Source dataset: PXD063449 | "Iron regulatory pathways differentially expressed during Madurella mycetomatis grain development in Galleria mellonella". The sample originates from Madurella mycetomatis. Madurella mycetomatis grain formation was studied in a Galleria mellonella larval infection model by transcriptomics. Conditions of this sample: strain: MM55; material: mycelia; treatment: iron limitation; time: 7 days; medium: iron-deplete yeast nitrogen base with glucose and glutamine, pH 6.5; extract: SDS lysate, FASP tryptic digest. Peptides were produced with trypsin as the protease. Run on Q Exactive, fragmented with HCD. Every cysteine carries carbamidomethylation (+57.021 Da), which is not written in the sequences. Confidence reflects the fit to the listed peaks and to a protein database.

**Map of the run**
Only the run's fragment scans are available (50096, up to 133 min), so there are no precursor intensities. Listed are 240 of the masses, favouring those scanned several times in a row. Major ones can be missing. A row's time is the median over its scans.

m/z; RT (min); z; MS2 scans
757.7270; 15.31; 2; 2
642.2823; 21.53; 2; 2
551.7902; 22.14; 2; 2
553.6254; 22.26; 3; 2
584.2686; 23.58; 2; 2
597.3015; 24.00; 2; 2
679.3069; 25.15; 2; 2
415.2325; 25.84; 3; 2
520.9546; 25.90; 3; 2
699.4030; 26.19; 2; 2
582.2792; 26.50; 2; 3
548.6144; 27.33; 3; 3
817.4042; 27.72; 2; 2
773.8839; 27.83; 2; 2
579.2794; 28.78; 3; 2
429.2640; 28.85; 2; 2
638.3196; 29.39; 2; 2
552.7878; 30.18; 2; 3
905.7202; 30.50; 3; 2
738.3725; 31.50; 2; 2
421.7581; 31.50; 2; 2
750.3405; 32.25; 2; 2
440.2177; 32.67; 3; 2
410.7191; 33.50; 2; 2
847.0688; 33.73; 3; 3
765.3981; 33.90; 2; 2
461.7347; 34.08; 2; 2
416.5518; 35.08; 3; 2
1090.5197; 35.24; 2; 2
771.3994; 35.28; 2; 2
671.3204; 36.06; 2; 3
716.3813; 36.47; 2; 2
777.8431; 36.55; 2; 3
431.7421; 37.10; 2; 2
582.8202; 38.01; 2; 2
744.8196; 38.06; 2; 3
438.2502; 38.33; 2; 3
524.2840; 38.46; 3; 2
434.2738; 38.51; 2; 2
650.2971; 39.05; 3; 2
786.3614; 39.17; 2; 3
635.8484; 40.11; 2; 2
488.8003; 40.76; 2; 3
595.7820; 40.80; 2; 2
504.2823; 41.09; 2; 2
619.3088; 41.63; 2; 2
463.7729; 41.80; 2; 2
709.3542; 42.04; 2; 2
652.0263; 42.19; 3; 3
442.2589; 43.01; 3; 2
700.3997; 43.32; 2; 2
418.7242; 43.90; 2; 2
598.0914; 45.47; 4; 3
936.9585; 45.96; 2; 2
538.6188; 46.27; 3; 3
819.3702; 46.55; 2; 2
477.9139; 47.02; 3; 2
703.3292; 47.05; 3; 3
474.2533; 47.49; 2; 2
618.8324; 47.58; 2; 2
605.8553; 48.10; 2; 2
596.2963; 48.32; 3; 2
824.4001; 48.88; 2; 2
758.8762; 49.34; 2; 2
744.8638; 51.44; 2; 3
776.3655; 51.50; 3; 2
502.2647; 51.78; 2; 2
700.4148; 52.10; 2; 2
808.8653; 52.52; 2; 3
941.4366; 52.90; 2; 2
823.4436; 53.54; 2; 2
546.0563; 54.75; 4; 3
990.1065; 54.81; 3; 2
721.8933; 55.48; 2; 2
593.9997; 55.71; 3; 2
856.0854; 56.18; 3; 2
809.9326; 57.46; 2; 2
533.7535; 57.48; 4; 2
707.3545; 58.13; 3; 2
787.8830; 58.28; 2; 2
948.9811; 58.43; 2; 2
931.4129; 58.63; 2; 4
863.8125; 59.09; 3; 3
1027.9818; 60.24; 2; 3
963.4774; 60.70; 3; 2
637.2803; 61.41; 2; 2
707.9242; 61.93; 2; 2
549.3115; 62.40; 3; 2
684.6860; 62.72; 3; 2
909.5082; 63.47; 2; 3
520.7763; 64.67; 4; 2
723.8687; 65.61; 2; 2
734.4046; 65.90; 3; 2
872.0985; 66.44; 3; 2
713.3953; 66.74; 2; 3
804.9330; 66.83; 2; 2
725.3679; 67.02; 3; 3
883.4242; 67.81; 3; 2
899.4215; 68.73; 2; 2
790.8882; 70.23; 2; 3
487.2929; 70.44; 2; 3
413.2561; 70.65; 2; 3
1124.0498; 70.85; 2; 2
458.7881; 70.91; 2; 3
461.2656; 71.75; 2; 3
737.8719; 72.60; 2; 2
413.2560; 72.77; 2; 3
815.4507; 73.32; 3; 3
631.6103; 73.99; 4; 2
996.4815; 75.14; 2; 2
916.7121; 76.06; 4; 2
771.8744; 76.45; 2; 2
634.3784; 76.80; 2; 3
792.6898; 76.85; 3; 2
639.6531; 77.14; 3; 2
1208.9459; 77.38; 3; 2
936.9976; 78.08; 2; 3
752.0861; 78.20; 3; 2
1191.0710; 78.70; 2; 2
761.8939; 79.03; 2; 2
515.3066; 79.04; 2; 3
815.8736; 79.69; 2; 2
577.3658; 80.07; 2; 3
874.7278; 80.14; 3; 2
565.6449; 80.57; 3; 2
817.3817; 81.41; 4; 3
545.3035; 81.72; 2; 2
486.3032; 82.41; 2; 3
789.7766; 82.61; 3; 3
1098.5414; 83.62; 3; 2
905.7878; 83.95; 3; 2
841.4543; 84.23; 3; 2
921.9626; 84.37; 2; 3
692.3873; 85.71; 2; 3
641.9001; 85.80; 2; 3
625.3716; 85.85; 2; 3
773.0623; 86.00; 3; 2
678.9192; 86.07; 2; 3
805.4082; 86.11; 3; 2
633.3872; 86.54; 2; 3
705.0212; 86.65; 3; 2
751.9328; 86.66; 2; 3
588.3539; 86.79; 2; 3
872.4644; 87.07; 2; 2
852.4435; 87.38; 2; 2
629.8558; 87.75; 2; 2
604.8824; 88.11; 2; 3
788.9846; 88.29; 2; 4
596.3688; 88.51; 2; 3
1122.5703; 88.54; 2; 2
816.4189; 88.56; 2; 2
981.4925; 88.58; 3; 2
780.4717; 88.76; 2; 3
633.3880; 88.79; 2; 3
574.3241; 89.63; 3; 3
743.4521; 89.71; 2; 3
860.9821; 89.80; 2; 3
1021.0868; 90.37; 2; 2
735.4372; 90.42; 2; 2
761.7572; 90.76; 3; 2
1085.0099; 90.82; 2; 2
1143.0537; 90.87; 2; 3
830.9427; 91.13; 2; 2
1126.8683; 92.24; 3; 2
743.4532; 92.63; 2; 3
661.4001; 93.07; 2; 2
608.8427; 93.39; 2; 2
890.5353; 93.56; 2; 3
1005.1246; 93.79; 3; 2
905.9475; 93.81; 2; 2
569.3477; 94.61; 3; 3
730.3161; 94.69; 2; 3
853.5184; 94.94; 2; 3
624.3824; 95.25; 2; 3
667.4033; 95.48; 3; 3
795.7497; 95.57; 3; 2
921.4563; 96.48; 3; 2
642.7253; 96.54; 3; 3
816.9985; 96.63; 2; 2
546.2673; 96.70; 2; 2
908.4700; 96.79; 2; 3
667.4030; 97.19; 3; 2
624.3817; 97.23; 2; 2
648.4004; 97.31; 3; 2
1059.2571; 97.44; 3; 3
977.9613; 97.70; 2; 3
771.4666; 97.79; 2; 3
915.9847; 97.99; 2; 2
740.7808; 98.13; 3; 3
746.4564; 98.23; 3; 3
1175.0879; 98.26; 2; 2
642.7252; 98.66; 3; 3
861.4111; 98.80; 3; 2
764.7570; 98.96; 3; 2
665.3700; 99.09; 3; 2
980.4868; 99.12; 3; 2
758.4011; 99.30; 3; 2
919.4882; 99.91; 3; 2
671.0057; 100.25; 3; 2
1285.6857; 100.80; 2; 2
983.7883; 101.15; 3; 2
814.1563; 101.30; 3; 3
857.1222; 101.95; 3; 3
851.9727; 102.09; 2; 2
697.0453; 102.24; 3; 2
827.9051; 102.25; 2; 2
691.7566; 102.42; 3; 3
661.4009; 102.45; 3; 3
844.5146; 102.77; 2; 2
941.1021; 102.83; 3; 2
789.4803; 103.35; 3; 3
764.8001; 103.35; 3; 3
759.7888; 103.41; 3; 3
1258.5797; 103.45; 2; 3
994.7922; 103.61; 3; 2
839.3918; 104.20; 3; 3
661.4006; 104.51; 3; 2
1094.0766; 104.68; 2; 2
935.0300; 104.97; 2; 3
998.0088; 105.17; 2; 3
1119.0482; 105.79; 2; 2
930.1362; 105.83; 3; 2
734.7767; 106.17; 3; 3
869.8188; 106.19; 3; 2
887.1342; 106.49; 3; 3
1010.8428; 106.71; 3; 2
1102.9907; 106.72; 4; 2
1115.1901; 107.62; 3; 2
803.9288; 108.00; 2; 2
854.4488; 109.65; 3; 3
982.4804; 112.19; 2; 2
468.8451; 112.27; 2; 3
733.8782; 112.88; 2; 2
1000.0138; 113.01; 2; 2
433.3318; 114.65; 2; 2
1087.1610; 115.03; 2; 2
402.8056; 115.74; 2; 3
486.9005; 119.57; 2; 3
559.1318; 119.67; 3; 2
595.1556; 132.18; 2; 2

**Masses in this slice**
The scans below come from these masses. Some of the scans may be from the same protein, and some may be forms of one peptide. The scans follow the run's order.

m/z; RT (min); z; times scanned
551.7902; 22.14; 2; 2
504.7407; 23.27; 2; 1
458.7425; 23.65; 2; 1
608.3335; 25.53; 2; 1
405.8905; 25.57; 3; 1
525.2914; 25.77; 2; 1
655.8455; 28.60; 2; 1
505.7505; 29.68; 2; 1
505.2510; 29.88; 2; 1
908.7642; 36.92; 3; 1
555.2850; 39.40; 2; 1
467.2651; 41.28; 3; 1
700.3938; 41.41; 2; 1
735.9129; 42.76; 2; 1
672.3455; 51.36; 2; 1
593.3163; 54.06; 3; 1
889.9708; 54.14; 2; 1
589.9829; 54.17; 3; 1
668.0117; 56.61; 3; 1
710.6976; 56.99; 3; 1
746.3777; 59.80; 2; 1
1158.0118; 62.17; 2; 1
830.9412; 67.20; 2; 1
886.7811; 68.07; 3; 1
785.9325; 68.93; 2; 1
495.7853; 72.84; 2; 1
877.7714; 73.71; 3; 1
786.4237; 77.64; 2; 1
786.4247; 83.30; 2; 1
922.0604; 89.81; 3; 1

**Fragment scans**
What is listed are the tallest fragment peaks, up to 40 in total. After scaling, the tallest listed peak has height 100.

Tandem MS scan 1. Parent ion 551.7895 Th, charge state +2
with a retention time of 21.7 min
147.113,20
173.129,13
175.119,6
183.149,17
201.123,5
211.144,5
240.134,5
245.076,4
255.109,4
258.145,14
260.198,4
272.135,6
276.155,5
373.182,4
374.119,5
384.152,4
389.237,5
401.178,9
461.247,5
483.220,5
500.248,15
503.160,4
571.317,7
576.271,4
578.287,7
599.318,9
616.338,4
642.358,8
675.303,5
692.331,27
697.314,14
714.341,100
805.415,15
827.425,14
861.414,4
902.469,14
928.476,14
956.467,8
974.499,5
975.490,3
Likeliest peptide: RDEVVDLEK
Reliability: very strong
Ions assigned: y1 = 147.113, y2 = 276.155, y3 = 389.237, b2 = 272.135, b3 = 401.178, b4 = 500.248, b5 = 599.318, b6 = 714.341, b7 = 827.425, b8 = 956.467, y2-H2O = 258.145, b2-NH3 = 255.109, b3-NH3 = 384.152, b4-NH3 = 483.220, b6-NH3 = 697.314, a3 = 373.182, a5 = 571.317, a8 = 928.476, internal DE = 245.076

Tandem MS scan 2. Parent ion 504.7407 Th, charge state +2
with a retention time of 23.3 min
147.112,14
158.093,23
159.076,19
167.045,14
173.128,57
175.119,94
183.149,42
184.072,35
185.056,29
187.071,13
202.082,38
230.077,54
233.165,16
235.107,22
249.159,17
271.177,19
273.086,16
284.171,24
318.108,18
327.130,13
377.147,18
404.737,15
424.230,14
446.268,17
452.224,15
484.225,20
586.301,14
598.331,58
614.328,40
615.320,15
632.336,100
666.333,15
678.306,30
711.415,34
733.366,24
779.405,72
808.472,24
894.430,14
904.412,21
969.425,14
Likeliest peptide: NDFEGGTIR
Reliability: very strong
Ions assigned: y1 = 175.119, y4 = 446.268, y6 = 632.336, y7 = 779.405, y8 = 894.430, b2 = 230.077, b3 = 377.147, y1-NH3 = 158.093, y2-NH3 = 271.177, y6-H2O = 614.328, a2 = 202.082, internal GT = 159.076, internal EG = 187.071

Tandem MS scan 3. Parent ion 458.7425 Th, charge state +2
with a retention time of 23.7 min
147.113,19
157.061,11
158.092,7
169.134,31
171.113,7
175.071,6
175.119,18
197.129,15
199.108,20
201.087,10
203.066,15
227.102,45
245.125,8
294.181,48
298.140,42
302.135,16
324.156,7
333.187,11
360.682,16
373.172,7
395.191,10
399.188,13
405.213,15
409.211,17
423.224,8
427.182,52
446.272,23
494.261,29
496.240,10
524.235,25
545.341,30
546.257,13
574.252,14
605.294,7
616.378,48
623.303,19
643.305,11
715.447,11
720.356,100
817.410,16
Likeliest peptide: VPPEAEFK
Reliability: very strong
Ions assigned: y1 = 147.113, y6 = 720.356, y6²⁺ = 360.682, y7 = 817.410, y7²⁺ = 409.211, b2 = 197.129, b3 = 294.181, b4 = 423.224, b5 = 494.261, b6 = 623.303, b4-H2O = 405.213, b6-H2O = 605.294, a2 = 169.134, internal PE-CO = 199.108, internal EA = 201.087, internal PE = 227.102, internal PEA = 298.140, internal PPE = 324.156, internal PPEA = 395.191, internal PEAE = 427.182, internal PPEAE = 524.235, internal PEAEF = 574.252

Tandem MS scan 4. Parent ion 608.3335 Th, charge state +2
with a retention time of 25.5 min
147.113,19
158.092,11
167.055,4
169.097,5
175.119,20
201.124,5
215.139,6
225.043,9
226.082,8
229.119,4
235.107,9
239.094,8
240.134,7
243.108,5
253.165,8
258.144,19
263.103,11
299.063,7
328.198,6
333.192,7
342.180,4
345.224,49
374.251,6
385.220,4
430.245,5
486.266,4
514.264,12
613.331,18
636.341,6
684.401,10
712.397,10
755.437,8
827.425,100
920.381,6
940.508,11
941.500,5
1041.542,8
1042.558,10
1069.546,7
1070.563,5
Relative to scan 1, the neutral mass is about 113.09 Da heavier. Shared peaks include that scan's y1. Shifted by that mass: scan 1's b2 to 385.220 (b3 here), b3 to 514.264 (b4 here), b4 to 613.331 (b5 here), b5 to 712.397 (b6 here), b6 to 827.425 (b7 here).
Likeliest peptide: LRDEVVDLEK
Reliability: very strong
Ions assigned: y1 = 147.113, b3 = 385.220, b4 = 514.264, b5 = 613.331, b6 = 712.397, b7 = 827.425, b8 = 940.508, b9 = 1069.546, y2-H2O = 258.144, b2-NH3 = 253.165, a4 = 486.266, a6 = 684.401, internal EV-CO = 201.124, internal EV = 229.119

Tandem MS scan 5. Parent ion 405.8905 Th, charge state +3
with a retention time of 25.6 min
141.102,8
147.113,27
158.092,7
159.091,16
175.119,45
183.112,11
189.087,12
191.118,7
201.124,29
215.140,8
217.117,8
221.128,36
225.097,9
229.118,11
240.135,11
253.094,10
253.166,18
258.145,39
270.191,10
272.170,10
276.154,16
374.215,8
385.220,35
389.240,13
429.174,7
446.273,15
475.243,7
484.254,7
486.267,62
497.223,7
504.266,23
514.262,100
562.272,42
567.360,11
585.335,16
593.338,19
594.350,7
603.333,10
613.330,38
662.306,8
Same neutral mass as scan 4, in a different charge state and at about the same time. The peaks in common include scan 4's b3, b4, b5 and y1.
Likeliest peptide: LRDEVVDLEK
Reliability: very strong
Ions assigned: y1 = 147.113, y2 = 276.154, y3 = 389.240, y4 = 504.266, y5 = 603.333, b2 = 270.191, b3 = 385.220, b4 = 514.262, b5 = 613.330, y2-H2O = 258.145, y5-H2O = 585.335, b2-NH3 = 253.166, a4 = 486.267, internal EV-CO = 201.124, internal EV = 229.118

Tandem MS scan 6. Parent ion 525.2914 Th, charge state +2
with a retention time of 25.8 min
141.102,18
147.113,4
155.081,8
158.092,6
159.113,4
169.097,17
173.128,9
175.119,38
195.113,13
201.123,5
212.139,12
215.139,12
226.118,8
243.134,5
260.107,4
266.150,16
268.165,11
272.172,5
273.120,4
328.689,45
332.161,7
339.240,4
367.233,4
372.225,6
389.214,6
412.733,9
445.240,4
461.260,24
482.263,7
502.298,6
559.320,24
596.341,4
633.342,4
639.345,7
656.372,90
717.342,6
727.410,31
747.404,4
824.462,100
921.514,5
Likeliest peptide: QPPGPGVLER
Reliability: strong
Ions assigned: y1 = 175.119, y7 = 727.410, y8 = 824.462, y8²⁺ = 412.733, y9 = 921.514, y9²⁺ = 461.260, b2 = 226.118, y1-NH3 = 158.092, internal PGVL = 367.233

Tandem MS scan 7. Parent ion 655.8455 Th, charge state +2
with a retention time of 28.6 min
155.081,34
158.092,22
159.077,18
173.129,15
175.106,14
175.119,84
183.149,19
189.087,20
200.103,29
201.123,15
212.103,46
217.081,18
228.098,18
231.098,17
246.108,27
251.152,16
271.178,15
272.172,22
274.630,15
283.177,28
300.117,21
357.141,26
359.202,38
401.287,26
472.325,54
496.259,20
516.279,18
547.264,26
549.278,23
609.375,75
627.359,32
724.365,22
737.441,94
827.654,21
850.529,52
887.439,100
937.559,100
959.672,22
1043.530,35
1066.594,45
Likeliest peptide: IGPGVYDIHSPR
Reliability: very strong
Ions assigned: y1 = 175.119, y2 = 272.172, y3 = 359.202, y4 = 496.259, y6 = 724.365, y7 = 887.439, y9 = 1043.530, y1-NH3 = 158.092, internal GPG = 212.103

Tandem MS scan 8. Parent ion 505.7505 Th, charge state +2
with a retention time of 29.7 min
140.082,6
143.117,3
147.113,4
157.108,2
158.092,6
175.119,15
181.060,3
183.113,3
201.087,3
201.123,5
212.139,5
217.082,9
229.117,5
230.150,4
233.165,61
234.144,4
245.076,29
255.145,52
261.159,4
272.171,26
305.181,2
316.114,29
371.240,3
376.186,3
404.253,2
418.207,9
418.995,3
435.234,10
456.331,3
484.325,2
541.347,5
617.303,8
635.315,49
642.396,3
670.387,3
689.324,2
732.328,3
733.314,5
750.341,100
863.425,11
Likeliest peptide: FIDEAYPR
Reliability: very strong
Ions assigned: y1 = 175.119, y2 = 272.171, y3 = 435.234, y5 = 635.315, y6 = 750.341, y7 = 863.425, b2 = 261.159, b3 = 376.186, y1-H2O = 157.108, y1-NH3 = 158.092, y2-NH3 = 255.145, y3-NH3 = 418.207, y5-H2O = 617.303, y6-H2O = 732.328, y6-NH3 = 733.314, a2 = 233.165, internal EA = 201.087, internal ID-CO = 201.123, internal DE-CO = 217.082, internal ID = 229.117, internal DE = 245.076, internal DEA = 316.114

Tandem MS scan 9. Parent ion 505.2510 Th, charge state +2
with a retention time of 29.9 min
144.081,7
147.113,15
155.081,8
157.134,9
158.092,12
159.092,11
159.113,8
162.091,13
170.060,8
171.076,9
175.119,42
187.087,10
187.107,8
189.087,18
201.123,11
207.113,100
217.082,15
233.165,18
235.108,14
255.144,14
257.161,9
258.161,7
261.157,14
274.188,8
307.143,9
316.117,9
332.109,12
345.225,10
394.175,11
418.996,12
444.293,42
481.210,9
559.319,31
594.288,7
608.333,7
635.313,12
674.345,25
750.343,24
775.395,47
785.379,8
Likeliest peptide: SFTDDVAVR
Reliability: very strong
Ions assigned: y1 = 175.119, y2 = 274.188, y3 = 345.225, y4 = 444.293, y5 = 559.319, y6 = 674.345, y7 = 775.395, b2 = 235.108, y1-NH3 = 158.092, y2-NH3 = 257.161, a2 = 207.113, internal TD-CO = 189.087, internal TD = 217.082, internal TDD = 332.109

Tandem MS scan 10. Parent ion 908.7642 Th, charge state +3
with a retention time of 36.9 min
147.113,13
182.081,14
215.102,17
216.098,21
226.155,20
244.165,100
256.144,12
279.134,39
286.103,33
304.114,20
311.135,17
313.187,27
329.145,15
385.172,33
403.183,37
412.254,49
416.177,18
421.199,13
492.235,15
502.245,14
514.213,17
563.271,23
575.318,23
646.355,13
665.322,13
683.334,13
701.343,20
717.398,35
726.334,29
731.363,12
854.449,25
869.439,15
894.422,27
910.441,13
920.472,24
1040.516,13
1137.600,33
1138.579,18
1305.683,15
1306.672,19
Likeliest peptide: [Acetyl]-ATNSSTDPSKTEGTPAPWHAAYPAPK
Reliability: very strong
Ions assigned: y1 = 147.113, y2 = 244.165, y4 = 412.254, y5 = 575.318, y6 = 646.355, y7 = 717.398, y8 = 854.449, y9 = 1040.516, y12 = 1305.683, b2 = 215.102, b3 = 329.145, b4 = 416.177, y2-H2O = 226.155, b3-H2O = 311.135, internal TN = 216.098, internal STD-H2O = 286.103, internal STD = 304.114, internal PSK = 313.187, internal EGTP = 385.172, internal PWH = 421.199, internal APWH = 492.235, internal PWHAA = 563.271, internal PWHAAY = 726.334

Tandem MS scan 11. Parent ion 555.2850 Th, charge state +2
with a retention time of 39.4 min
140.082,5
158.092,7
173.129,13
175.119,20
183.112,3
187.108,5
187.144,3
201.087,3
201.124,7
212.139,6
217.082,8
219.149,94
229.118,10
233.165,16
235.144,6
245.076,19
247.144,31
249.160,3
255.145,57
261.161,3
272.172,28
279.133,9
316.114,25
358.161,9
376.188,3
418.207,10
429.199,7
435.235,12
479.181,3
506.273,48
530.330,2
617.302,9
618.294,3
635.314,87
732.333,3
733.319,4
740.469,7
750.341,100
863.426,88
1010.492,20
Relative to scan 8, this peptide measures about 99.07 Da heavier. The peaks in common include scan 8's y1, y2, y3, y5, y6 and y7.
Likeliest peptide: VFIDEAYPR
Reliability: very strong
Ions assigned: y1 = 175.119, y2 = 272.172, y3 = 435.235, y4 = 506.273, y5 = 635.314, y6 = 750.341, y7 = 863.426, y8 = 1010.492, b2 = 247.144, y1-NH3 = 158.092, y2-NH3 = 255.145, y3-NH3 = 418.207, y5-H2O = 617.302, y5-NH3 = 618.294, y6-H2O = 732.333, y6-NH3 = 733.319, a2 = 219.149, internal EA = 201.087, internal ID-CO = 201.124, internal DE-CO = 217.082, internal ID = 229.118, internal FI-CO = 233.165, internal DE = 245.076, internal FI = 261.161, internal DEA = 316.114, internal IDE = 358.161, internal FID = 376.188, internal IDEA = 429.199

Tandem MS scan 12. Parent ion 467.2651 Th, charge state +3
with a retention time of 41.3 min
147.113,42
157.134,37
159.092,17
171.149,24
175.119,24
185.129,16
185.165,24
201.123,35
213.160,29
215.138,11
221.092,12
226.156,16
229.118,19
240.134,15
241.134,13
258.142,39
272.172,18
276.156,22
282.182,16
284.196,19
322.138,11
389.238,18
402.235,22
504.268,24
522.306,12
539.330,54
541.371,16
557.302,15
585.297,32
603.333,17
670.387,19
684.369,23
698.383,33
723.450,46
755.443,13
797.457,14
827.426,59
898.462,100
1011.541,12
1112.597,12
Relative to scan 4, the neutral mass is about 184.12 Da heavier. Shared peaks include scan 4's y1. Moved by the same mass: scan 4's b4 to 698.383 (b6 here), b5 to 797.457 (b7 here), b7 to 1011.541 (b9 here).
Likeliest peptide: LALRDEVVDLEK
Reliability: very strong
Ions assigned: y1 = 147.113, y2 = 276.156, y3 = 389.238, y4 = 504.268, y5 = 603.333, b2 = 185.129, b6 = 698.383, b7 = 797.457, b9 = 1011.541, y2-H2O = 258.142, a2 = 157.134, a6 = 670.387

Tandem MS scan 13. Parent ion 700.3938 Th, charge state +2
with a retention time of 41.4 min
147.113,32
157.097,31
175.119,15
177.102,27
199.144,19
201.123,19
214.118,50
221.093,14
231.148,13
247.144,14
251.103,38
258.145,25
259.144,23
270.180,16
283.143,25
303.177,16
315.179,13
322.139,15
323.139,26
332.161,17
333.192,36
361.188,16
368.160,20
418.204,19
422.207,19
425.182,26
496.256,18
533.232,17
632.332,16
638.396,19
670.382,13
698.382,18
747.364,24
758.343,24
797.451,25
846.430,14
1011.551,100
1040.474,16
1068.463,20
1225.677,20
Same neutral mass as scan 12, at another charge and at about the same time. Shared peaks include scan 12's b6, b7, b9 and y1.
Likeliest peptide: LALRDEVVDLEK
Reliability: moderate
Ions assigned: y1 = 147.113, b6 = 698.382, b7 = 797.451, b9 = 1011.551, y2-H2O = 258.145

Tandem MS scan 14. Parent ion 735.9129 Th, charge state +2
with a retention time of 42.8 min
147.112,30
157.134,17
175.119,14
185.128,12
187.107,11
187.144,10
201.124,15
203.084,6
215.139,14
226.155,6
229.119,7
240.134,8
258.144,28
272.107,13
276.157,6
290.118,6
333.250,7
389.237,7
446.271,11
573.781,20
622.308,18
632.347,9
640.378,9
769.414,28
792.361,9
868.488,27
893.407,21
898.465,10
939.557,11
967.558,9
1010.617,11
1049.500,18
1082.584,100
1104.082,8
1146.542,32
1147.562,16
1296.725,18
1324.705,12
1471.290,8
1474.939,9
Against scan 12, this peptide measures about 71.04 Da heavier. Recurring here: that scan's y1, y2 and y3. Moved by the same mass: scan 12's b6 to 769.414 (b7 here), b7 to 868.488 (b8 here), b9 to 1082.584 (b10 here).
Likeliest peptide: ALALRDEVVDLEK
Reliability: very strong
Ions assigned: y1 = 147.112, y2 = 276.157, y3 = 389.237, b2 = 185.128, b6 = 640.378, b7 = 769.414, b8 = 868.488, b9 = 967.558, b10 = 1082.584, b12 = 1324.705, y2-H2O = 258.144, a2 = 157.134, a9 = 939.557, internal EV-CO = 201.124, internal EV = 229.119

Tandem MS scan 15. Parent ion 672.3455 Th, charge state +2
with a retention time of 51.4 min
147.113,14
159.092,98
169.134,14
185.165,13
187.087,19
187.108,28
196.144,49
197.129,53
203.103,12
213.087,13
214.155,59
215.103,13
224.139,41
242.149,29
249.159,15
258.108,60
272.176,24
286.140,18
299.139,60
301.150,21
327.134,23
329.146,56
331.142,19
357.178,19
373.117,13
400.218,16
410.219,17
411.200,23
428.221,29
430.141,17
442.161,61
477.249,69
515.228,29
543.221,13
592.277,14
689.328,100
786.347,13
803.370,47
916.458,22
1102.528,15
Likeliest peptide: QLWINPDCGLK
Reliability: very strong
Ions assigned: y1 = 147.113, y4 = 477.249, y5 = 592.277, y6 = 689.328, y7 = 803.370, y8 = 916.458, y9 = 1102.528, b2 = 242.149, y7-NH3 = 786.347, b2-H2O = 224.139, b3-H2O = 410.219, b3-NH3 = 411.200, a2 = 214.155, internal PD = 213.087, internal CGL = 331.142, internal PDC = 373.117, internal PDCG = 430.141, internal PDCGL = 543.221, imm. W = 159.092

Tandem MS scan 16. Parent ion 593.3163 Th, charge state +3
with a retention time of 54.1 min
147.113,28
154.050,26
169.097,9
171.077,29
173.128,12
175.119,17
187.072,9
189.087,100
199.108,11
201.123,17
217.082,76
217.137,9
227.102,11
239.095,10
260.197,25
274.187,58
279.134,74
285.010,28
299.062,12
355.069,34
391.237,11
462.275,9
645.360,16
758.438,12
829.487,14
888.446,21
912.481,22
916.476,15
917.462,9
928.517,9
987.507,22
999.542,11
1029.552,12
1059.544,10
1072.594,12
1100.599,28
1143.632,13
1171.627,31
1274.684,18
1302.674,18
Likeliest peptide: SEATTISREEVLAMLK
Reliability: strong
Ions assigned: y1 = 147.113, y2 = 260.197, y3 = 391.237, y4 = 462.275, b2 = 217.082, a2 = 189.087

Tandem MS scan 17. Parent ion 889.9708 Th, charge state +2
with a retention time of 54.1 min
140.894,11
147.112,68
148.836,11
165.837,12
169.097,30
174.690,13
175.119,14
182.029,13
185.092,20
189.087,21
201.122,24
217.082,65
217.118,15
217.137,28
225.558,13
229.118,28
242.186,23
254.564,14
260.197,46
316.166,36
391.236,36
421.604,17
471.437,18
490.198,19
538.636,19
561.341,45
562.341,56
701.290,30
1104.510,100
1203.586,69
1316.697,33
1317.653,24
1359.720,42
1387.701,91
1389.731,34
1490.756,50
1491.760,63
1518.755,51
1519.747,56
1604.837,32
Likeliest peptide: SEATTISREEVLAMLK isolated at M+1
Reliability: strong
Ions assigned: y1 = 147.112, y2 = 260.197, y3 = 391.236, b2 = 217.082, b10 = 1104.510, b11 = 1203.586, b13 = 1387.701, b14 = 1518.755, y2-H2O = 242.186, a2 = 189.087, a14 = 1490.756, internal LAM = 316.166, a14 13C = 1491.760, b14 13C = 1519.747

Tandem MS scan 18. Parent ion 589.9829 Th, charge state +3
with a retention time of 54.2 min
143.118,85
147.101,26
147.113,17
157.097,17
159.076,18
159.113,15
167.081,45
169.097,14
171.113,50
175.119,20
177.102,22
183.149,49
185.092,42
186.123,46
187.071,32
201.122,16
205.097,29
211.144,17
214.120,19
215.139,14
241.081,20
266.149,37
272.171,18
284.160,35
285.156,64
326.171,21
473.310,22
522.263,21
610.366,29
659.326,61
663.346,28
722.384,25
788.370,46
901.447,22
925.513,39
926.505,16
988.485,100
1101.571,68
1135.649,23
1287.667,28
Likeliest peptide: GLNVPSVISLEHSYPR
Reliability: very strong
Ions assigned: y1 = 175.119, y2 = 272.171, y4 = 522.263, y5 = 659.326, y6 = 788.370, y7 = 901.447, y8 = 988.485, y9 = 1101.571, y11 = 1287.667, b2 = 171.113, b3 = 285.156, a2 = 143.118, internal PS-CO = 157.097, internal PS-H2O = 167.081, internal PS = 185.092, internal NV-CO = 186.123, internal IS = 201.122, internal NV = 214.120, internal VPS-H2O = 266.149, internal VPS = 284.160

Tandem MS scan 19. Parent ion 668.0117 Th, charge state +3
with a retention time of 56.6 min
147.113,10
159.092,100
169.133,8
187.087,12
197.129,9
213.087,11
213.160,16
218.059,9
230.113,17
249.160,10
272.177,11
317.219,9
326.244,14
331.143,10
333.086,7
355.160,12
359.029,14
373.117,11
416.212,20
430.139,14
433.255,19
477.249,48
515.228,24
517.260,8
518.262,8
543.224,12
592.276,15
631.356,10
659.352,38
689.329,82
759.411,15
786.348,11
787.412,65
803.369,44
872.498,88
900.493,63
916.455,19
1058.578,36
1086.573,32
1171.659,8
Relative to scan 15, this peptide measures about 658.34 Da heavier. Shared peaks include scan 15's y1, y4, y5, y6, y7 and y8. Shifted by that mass: that scan's b2 to 900.493 (b7 here).
Likeliest peptide: YLRPEQLWINPDCGLK
Reliability: very strong
Ions assigned: y1 = 147.113, y3 = 317.219, y4 = 477.249, y5 = 592.276, y6 = 689.329, y7 = 803.369, y8 = 916.455, b3 = 433.255, b5 = 659.352, b6 = 787.412, b7 = 900.493, b8 = 1086.573, y7-NH3 = 786.348, a2 = 249.160, a5 = 631.356, a6 = 759.411, a7 = 872.498, a8 = 1058.578, internal PD = 213.087, internal CG = 218.059, internal CGL = 331.143, internal DCG = 333.086, internal PEQ = 355.160, internal PDC = 373.117, internal PDCG = 430.139, internal PDCGL = 543.224, imm. W = 159.092

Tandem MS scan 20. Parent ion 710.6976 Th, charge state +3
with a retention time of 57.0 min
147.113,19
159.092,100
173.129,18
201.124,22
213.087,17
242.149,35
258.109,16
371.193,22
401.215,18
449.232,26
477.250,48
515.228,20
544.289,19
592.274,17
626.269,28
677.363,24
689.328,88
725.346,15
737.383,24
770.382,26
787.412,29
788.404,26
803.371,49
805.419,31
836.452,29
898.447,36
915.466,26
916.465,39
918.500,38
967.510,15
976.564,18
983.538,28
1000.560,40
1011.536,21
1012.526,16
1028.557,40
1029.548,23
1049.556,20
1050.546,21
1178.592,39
Relative to scan 19, this peptide measures about 128.06 Da heavier. Shared peaks include that scan's y1, y4, y5, y6, y7 and y8. Shifted by that mass: that scan's b5 to 787.412 (b6 here), b6 to 915.466 (b7 here), b7 to 1028.557 (b8 here).
Likeliest peptide: QYLRPEQLWINPDCGLK
Reliability: very strong
Ions assigned: y1 = 147.113, y4 = 477.250, y5 = 592.274, y6 = 689.328, y7 = 803.371, y8 = 916.465, b6 = 787.412, b7 = 915.466, b8 = 1028.557, b4-NH3 = 544.289, b6-NH3 = 770.382, b7-NH3 = 898.447, b7-H2O²⁺ = 449.232, b8-NH3 = 1011.536, a8 = 1000.560, internal PD = 213.087, internal QL = 242.149, internal EQ = 258.109, internal EQL = 371.193, imm. W = 159.092

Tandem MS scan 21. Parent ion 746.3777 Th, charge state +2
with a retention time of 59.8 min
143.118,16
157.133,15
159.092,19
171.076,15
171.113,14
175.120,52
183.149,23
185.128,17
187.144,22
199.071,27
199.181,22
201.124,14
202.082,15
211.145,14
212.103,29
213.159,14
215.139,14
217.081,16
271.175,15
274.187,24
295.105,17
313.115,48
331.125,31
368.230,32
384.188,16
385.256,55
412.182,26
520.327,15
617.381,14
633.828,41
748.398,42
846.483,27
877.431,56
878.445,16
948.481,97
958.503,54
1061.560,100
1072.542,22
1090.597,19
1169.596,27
Likeliest peptide: ESNVLAEFSEPIR isolated at M+1
Reliability: very strong
Ions assigned: y1 = 175.120, y3 = 385.256, y6 = 748.398, y7 = 877.431, y8 = 948.481, y9 = 1061.560, b2 = 217.081, b3 = 331.125, y2-NH3 = 271.175, y3-NH3 = 368.230, b2-H2O = 199.071, b3-H2O = 313.115, b4-H2O = 412.182, internal LA-CO = 157.133, internal PI-CO = 183.149, internal LA = 185.128, internal SN = 202.082, internal PI = 211.145, internal VL = 213.159

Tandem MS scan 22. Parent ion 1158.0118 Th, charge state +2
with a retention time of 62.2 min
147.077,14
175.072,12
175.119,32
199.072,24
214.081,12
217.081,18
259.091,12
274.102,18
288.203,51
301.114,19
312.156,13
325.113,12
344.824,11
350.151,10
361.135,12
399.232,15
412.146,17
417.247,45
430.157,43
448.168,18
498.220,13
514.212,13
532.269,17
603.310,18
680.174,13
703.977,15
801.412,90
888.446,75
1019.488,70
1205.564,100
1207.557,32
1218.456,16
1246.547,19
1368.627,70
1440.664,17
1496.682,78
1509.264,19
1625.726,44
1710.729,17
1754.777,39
Likeliest peptide: SSGSEIEEGAYWMSPTADEIR
Reliability: very strong
Ions assigned: y1 = 175.119, y2 = 288.203, y3 = 417.247, y4 = 532.269, y5 = 603.310, y7 = 801.412, y8 = 888.446, y9 = 1019.488, y10 = 1205.564, y11 = 1368.627, y13 = 1496.682, y14 = 1625.726, y15 = 1754.777, b2 = 175.072, b5 = 448.168, y3-H2O = 399.232, b3-H2O = 214.081, b4-H2O = 301.114, b5-H2O = 430.157, a2 = 147.077, internal SE-H2O = 199.072, internal SE = 217.081, internal EE = 259.091, internal GSE = 274.102, internal YW = 350.151, internal SGSE = 361.135, internal PTADE = 514.212

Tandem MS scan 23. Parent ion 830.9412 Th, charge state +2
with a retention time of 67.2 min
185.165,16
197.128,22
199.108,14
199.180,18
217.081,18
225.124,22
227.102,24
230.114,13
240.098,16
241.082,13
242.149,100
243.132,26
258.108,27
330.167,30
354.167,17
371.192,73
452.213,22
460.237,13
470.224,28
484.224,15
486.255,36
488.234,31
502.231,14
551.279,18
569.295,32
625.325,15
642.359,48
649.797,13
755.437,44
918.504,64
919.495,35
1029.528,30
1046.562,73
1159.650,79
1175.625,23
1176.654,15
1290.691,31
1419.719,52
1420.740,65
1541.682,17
Likeliest peptide: IQEMLQYLRPEQL
Reliability: very strong
Ions assigned: y4 = 486.255, y5 = 642.359, y6 = 755.437, y7 = 918.504, y8 = 1046.562, y9 = 1159.650, y10 = 1290.691, y11 = 1419.719, b2 = 242.149, b3 = 371.192, b4 = 502.231, b9 = 1175.625, y2-NH3 = 243.132, y5-NH3 = 625.325, y8-NH3 = 1029.528, b2-NH3 = 225.124, b3-NH3 = 354.167, b4-H2O = 484.224, internal PE-CO = 199.108, internal PE = 227.102, internal QE-CO = 230.114, internal QE-H2O = 240.098, internal QE = 258.108

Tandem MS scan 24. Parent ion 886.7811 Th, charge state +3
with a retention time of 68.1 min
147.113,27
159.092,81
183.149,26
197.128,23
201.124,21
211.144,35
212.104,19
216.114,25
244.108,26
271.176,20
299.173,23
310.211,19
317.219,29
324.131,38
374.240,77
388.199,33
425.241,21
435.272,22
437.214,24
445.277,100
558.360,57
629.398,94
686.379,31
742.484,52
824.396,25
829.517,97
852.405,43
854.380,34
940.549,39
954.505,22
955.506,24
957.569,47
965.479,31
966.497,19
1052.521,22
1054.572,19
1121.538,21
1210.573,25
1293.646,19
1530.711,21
Likeliest peptide: ATGWLADHISSAGDTSMQSLALAGGIK
Reliability: very strong
Ions assigned: y1 = 147.113, y3 = 317.219, y4 = 374.240, y5 = 445.277, y6 = 558.360, y7 = 629.398, y8 = 742.484, y9 = 829.517, y10 = 957.569, b8 = 852.405, b9 = 965.479, b10 = 1052.521, b12 = 1210.573, y6-NH3²⁺ = 271.176, y10-NH3 = 940.549, b3-H2O = 212.104, b11-H2O = 1121.538, internal IS = 201.124, internal GW-CO = 216.114, internal GW = 244.108, internal LAGG = 299.173, internal ADH = 324.131, internal LADH = 437.214, imm. W = 159.092

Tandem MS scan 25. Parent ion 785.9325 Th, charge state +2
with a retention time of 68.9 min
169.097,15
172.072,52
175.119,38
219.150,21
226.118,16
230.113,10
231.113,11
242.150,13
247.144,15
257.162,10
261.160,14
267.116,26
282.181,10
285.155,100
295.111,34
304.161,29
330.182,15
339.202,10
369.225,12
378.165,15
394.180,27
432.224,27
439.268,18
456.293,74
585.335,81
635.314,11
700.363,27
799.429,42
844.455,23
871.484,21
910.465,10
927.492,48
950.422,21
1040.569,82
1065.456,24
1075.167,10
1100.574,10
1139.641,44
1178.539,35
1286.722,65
Likeliest peptide: NGIFVIQVDEPALR
Reliability: very strong
Ions assigned: y1 = 175.119, y4 = 456.293, y5 = 585.335, y6 = 700.363, y7 = 799.429, y8 = 927.492, y9 = 1040.569, y10 = 1139.641, b2 = 172.072, b3 = 285.155, b4 = 432.224, y4-NH3 = 439.268, y8-NH3 = 910.465, a3 = 257.162, internal PA = 169.097, internal FV-CO = 219.150, internal IQ = 242.150, internal FV = 247.144, internal IF = 261.160, internal PAL = 282.181

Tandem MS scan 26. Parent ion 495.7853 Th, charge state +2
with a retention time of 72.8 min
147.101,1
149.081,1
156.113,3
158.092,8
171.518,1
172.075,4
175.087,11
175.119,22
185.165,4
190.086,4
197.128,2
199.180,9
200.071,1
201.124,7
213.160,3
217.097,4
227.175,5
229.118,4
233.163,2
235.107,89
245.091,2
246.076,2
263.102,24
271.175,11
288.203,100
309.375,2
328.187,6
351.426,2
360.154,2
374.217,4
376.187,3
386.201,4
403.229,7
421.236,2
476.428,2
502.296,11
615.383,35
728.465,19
Likeliest peptide: DFILVDLR
Reliability: very strong
Ions assigned: y1 = 175.119, y2 = 288.203, y3 = 403.229, y4 = 502.296, y5 = 615.383, y6 = 728.465, b2 = 263.102, b3 = 376.187, y1-NH3 = 158.092, y2-NH3 = 271.175, y3-NH3 = 386.201, b2-H2O = 245.091, a2 = 235.107, internal LV-CO = 185.165, internal IL-CO = 199.180, internal DL-CO = 201.124, internal LV = 213.160, internal IL = 227.175, internal DL = 229.118, internal LVD = 328.187

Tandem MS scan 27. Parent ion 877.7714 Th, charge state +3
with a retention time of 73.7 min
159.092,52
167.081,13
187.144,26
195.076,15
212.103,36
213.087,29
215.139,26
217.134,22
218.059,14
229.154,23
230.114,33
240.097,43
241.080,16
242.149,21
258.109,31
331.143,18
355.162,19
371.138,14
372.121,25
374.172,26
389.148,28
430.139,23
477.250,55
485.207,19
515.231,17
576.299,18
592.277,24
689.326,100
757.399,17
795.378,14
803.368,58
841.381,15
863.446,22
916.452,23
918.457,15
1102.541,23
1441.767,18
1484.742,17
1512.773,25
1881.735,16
Compared with scan 20, this peptide measures about 501.22 Da heavier. Shared peaks include that scan's y4, y5, y6, y7 and y8.
Likeliest peptide: QEMLQYLRPEQLWINPDCGLK
Reliability: strong
Ions assigned: y4 = 477.250, y5 = 592.277, y6 = 689.326, y7 = 803.368, y8 = 916.452, y9 = 1102.541, y14²⁺ = 863.446, b2 = 258.109, b3 = 389.148, b2-H2O = 240.097, b2-NH3 = 241.080, b3-H2O = 371.138, b3-NH3 = 372.121, b4-NH3 = 485.207, b12-NH3 = 1512.773, a2 = 230.114, internal NP = 212.103, internal PD = 213.087, internal CG = 218.059, internal LQ = 242.149, internal CGL = 331.143, internal PEQ = 355.162, internal EML = 374.172, internal PDCG = 430.139, imm. W = 159.092

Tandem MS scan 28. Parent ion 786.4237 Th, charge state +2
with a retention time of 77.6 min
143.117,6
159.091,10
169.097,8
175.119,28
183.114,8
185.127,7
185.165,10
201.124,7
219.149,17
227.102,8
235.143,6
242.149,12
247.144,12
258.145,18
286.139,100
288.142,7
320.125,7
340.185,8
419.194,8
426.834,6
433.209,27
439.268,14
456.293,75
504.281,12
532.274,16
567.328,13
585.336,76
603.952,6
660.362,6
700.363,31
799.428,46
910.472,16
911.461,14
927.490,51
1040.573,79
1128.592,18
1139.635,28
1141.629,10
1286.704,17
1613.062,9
Against scan 25, the neutral mass is about 0.98 Da heavier. Recurring here: scan 25's y1, y4, y5, y6, y7, y8, y9 and y10. Shifted by that mass: scan 25's b3 to 286.139, b4 to 433.209.
Likeliest peptide: N[Deamidated]GIFVIQVDEPALR
Reliability: very strong
Ions assigned: y1 = 175.119, y4 = 456.293, y5 = 585.336, y6 = 700.363, y7 = 799.428, y8 = 927.490, y9 = 1040.573, y10 = 1139.635, y11 = 1286.704, b3 = 286.139, b4 = 433.209, b5 = 532.274, y4-NH3 = 439.268, y5-H2O = 567.328, y8-NH3 = 910.472, a3 = 258.145, a5 = 504.281, internal PA = 169.097, internal AL = 185.127, internal FV-CO = 219.149, internal EP = 227.102, internal IQ = 242.149, internal FV = 247.144

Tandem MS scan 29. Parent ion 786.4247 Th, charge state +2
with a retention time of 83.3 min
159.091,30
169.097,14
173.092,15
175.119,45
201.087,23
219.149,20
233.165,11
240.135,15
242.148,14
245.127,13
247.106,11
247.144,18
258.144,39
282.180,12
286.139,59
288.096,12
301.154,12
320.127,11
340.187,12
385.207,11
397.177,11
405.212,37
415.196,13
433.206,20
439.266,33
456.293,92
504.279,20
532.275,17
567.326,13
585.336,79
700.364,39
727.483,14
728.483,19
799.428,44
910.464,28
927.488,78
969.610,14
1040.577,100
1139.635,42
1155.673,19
Same precursor as scan 28, but 6 min later. Shared peaks include scan 28's y1, y4, y5, y6, y7, y8, y9 and y10.
Likeliest peptide: N[Deamidated]GIFVIQVDEPALR
Reliability: very strong
Ions assigned: y1 = 175.119, y4 = 456.293, y5 = 585.336, y6 = 700.364, y7 = 799.428, y8 = 927.488, y9 = 1040.577, y10 = 1139.635, b3 = 286.139, b4 = 433.206, b5 = 532.275, y4-NH3 = 439.266, y5-H2O = 567.326, y8-NH3 = 910.464, b4-H2O = 415.196, a3 = 258.144, a4 = 405.212, a5 = 504.279, internal PA = 169.097, internal FV-CO = 219.149, internal IQ = 242.148, internal FV = 247.144, internal PAL = 282.180

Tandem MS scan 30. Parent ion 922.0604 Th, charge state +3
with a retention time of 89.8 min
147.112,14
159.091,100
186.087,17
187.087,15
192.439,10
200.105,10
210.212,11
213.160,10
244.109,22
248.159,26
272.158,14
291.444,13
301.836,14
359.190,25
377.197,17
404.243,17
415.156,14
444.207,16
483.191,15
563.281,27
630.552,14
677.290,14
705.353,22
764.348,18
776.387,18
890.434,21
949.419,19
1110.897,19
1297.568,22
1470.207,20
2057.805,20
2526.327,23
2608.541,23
Likeliest peptide: GWAN[Deamidated]AGAEYVEWMDEYNAAAWETK isolated at M+1
Reliability: strong
Ions assigned: y1 = 147.112, y2 = 248.159, y3 = 377.197, y4 = 563.281, y6 = 705.353, y7 = 776.387, y8 = 890.434, y11 = 1297.568, b2 = 244.109, y3-H2O = 359.190, b5-H2O = 483.191, internal NA = 186.087, imm. W = 159.091

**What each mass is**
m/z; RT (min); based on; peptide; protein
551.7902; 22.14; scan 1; RDEVVDLEK; 5-methyltetrahydropteroyltriglutamate--homocysteine S-methyltransferase (A0A175VRB1)
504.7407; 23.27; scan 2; NDFEGGTIR; Arsenical-resistance protein 2 (A0A175W217)
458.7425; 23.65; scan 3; VPPEAEFK; 5-methyltetrahydropteroyltriglutamate--homocysteine S-methyltransferase (A0A175VRB1)
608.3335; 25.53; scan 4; LRDEVVDLEK; 5-methyltetrahydropteroyltriglutamate--homocysteine S-methyltransferase (A0A175VRB1)
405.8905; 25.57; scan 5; LRDEVVDLEK; 5-methyltetrahydropteroyltriglutamate--homocysteine S-methyltransferase (A0A175VRB1)
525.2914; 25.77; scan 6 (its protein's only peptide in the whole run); QPPGPGVLER; Uncharacterized protein (A0A175WG06) (rests on one peptide)
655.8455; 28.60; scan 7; IGPGVYDIHSPR; 5-methyltetrahydropteroyltriglutamate--homocysteine S-methyltransferase (A0A175VRB1)
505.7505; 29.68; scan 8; FIDEAYPR; 5-methyltetrahydropteroyltriglutamate--homocysteine S-methyltransferase (A0A175VRB1)
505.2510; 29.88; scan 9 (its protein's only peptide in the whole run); SFTDDVAVR; Uncharacterized protein in dcmA 3'region (A0A175VS18) (rests on one peptide)
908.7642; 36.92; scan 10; [Acetyl]-ATNSSTDPSKTEGTPAPWHAAYPAPK; Arsenical-resistance protein 2 (A0A175W217)
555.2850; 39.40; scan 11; VFIDEAYPR; 5-methyltetrahydropteroyltriglutamate--homocysteine S-methyltransferase (A0A175VRB1)
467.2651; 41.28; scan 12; LALRDEVVDLEK; 5-methyltetrahydropteroyltriglutamate--homocysteine S-methyltransferase (A0A175VRB1)
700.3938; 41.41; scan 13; LALRDEVVDLEK (uncertain); 5-methyltetrahydropteroyltriglutamate--homocysteine S-methyltransferase (A0A175VRB1), if the peptide is right
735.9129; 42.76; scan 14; ALALRDEVVDLEK; 5-methyltetrahydropteroyltriglutamate--homocysteine S-methyltransferase (A0A175VRB1)
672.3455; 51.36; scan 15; QLWINPDCGLK; 5-methyltetrahydropteroyltriglutamate--homocysteine S-methyltransferase (A0A175VRB1)
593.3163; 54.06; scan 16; SEATTISREEVLAMLK; Arsenical-resistance protein 2 (A0A175W217)
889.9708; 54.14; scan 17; SEATTISREEVLAMLK isolated at M+1; Arsenical-resistance protein 2 (A0A175W217)
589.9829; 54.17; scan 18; GLNVPSVISLEHSYPR; Peptidase S59 domain-containing protein (A0A175VXV2)
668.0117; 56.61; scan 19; YLRPEQLWINPDCGLK; 5-methyltetrahydropteroyltriglutamate--homocysteine S-methyltransferase (A0A175VRB1)
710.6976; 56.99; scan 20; QYLRPEQLWINPDCGLK; 5-methyltetrahydropteroyltriglutamate--homocysteine S-methyltransferase (A0A175VRB1)
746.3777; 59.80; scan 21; ESNVLAEFSEPIR isolated at M+1; Peptidase S59 domain-containing protein (A0A175VXV2)
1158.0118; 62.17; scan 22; SSGSEIEEGAYWMSPTADEIR; Peptidase S59 domain-containing protein (A0A175VXV2)
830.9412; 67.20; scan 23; IQEMLQYLRPEQL; 5-methyltetrahydropteroyltriglutamate--homocysteine S-methyltransferase (A0A175VRB1)
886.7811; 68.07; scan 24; ATGWLADHISSAGDTSMQSLALAGGIK; Arsenical-resistance protein 2 (A0A175W217)
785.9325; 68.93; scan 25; NGIFVIQVDEPALR; 5-methyltetrahydropteroyltriglutamate--homocysteine S-methyltransferase (A0A175VRB1)
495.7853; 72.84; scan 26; DFILVDLR; Arsenical-resistance protein 2 (A0A175W217)
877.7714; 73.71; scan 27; QEMLQYLRPEQLWINPDCGLK; 5-methyltetrahydropteroyltriglutamate--homocysteine S-methyltransferase (A0A175VRB1)
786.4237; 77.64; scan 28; N[Deamidated]GIFVIQVDEPALR; 5-methyltetrahydropteroyltriglutamate--homocysteine S-methyltransferase (A0A175VRB1)
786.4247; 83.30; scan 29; N[Deamidated]GIFVIQVDEPALR; 5-methyltetrahydropteroyltriglutamate--homocysteine S-methyltransferase (A0A175VRB1)
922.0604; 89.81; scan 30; GWAN[Deamidated]AGAEYVEWMDEYNAAAWETK isolated at M+1; Arsenical-resistance protein 2 (A0A175W217)

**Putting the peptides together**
- Scans 1, 3, 4, 5, 7, 8, 11, 12, 14, 15, 19, 20, 23, 25, 27, 28 and 29: 14 peptides of 5-methyltetrahydropteroyltriglutamate--homocysteine S-methyltransferase (MMYC01_210175, A0A175VRB1). These scans cover residues 588-614, 687-695, 697-716 and 719-740 of its 768 residues. Scan 13 may belong here too.
- Scans 2, 10, 16, 17, 24, 26 and 30: 6 peptides of Arsenical-resistance protein 2 (MMYC01_205954, A0A175W217). These scans cover residues 2-43, 51-58, 60-68 and 111-161 of its 165 residues.
- Scans 18, 21 and 22: 3 peptides of Peptidase S59 domain-containing protein (MMYC01_207699, A0A175VXV2). These scans cover residues 776-796, 862-877 and 1343-1355 of its 1705 residues.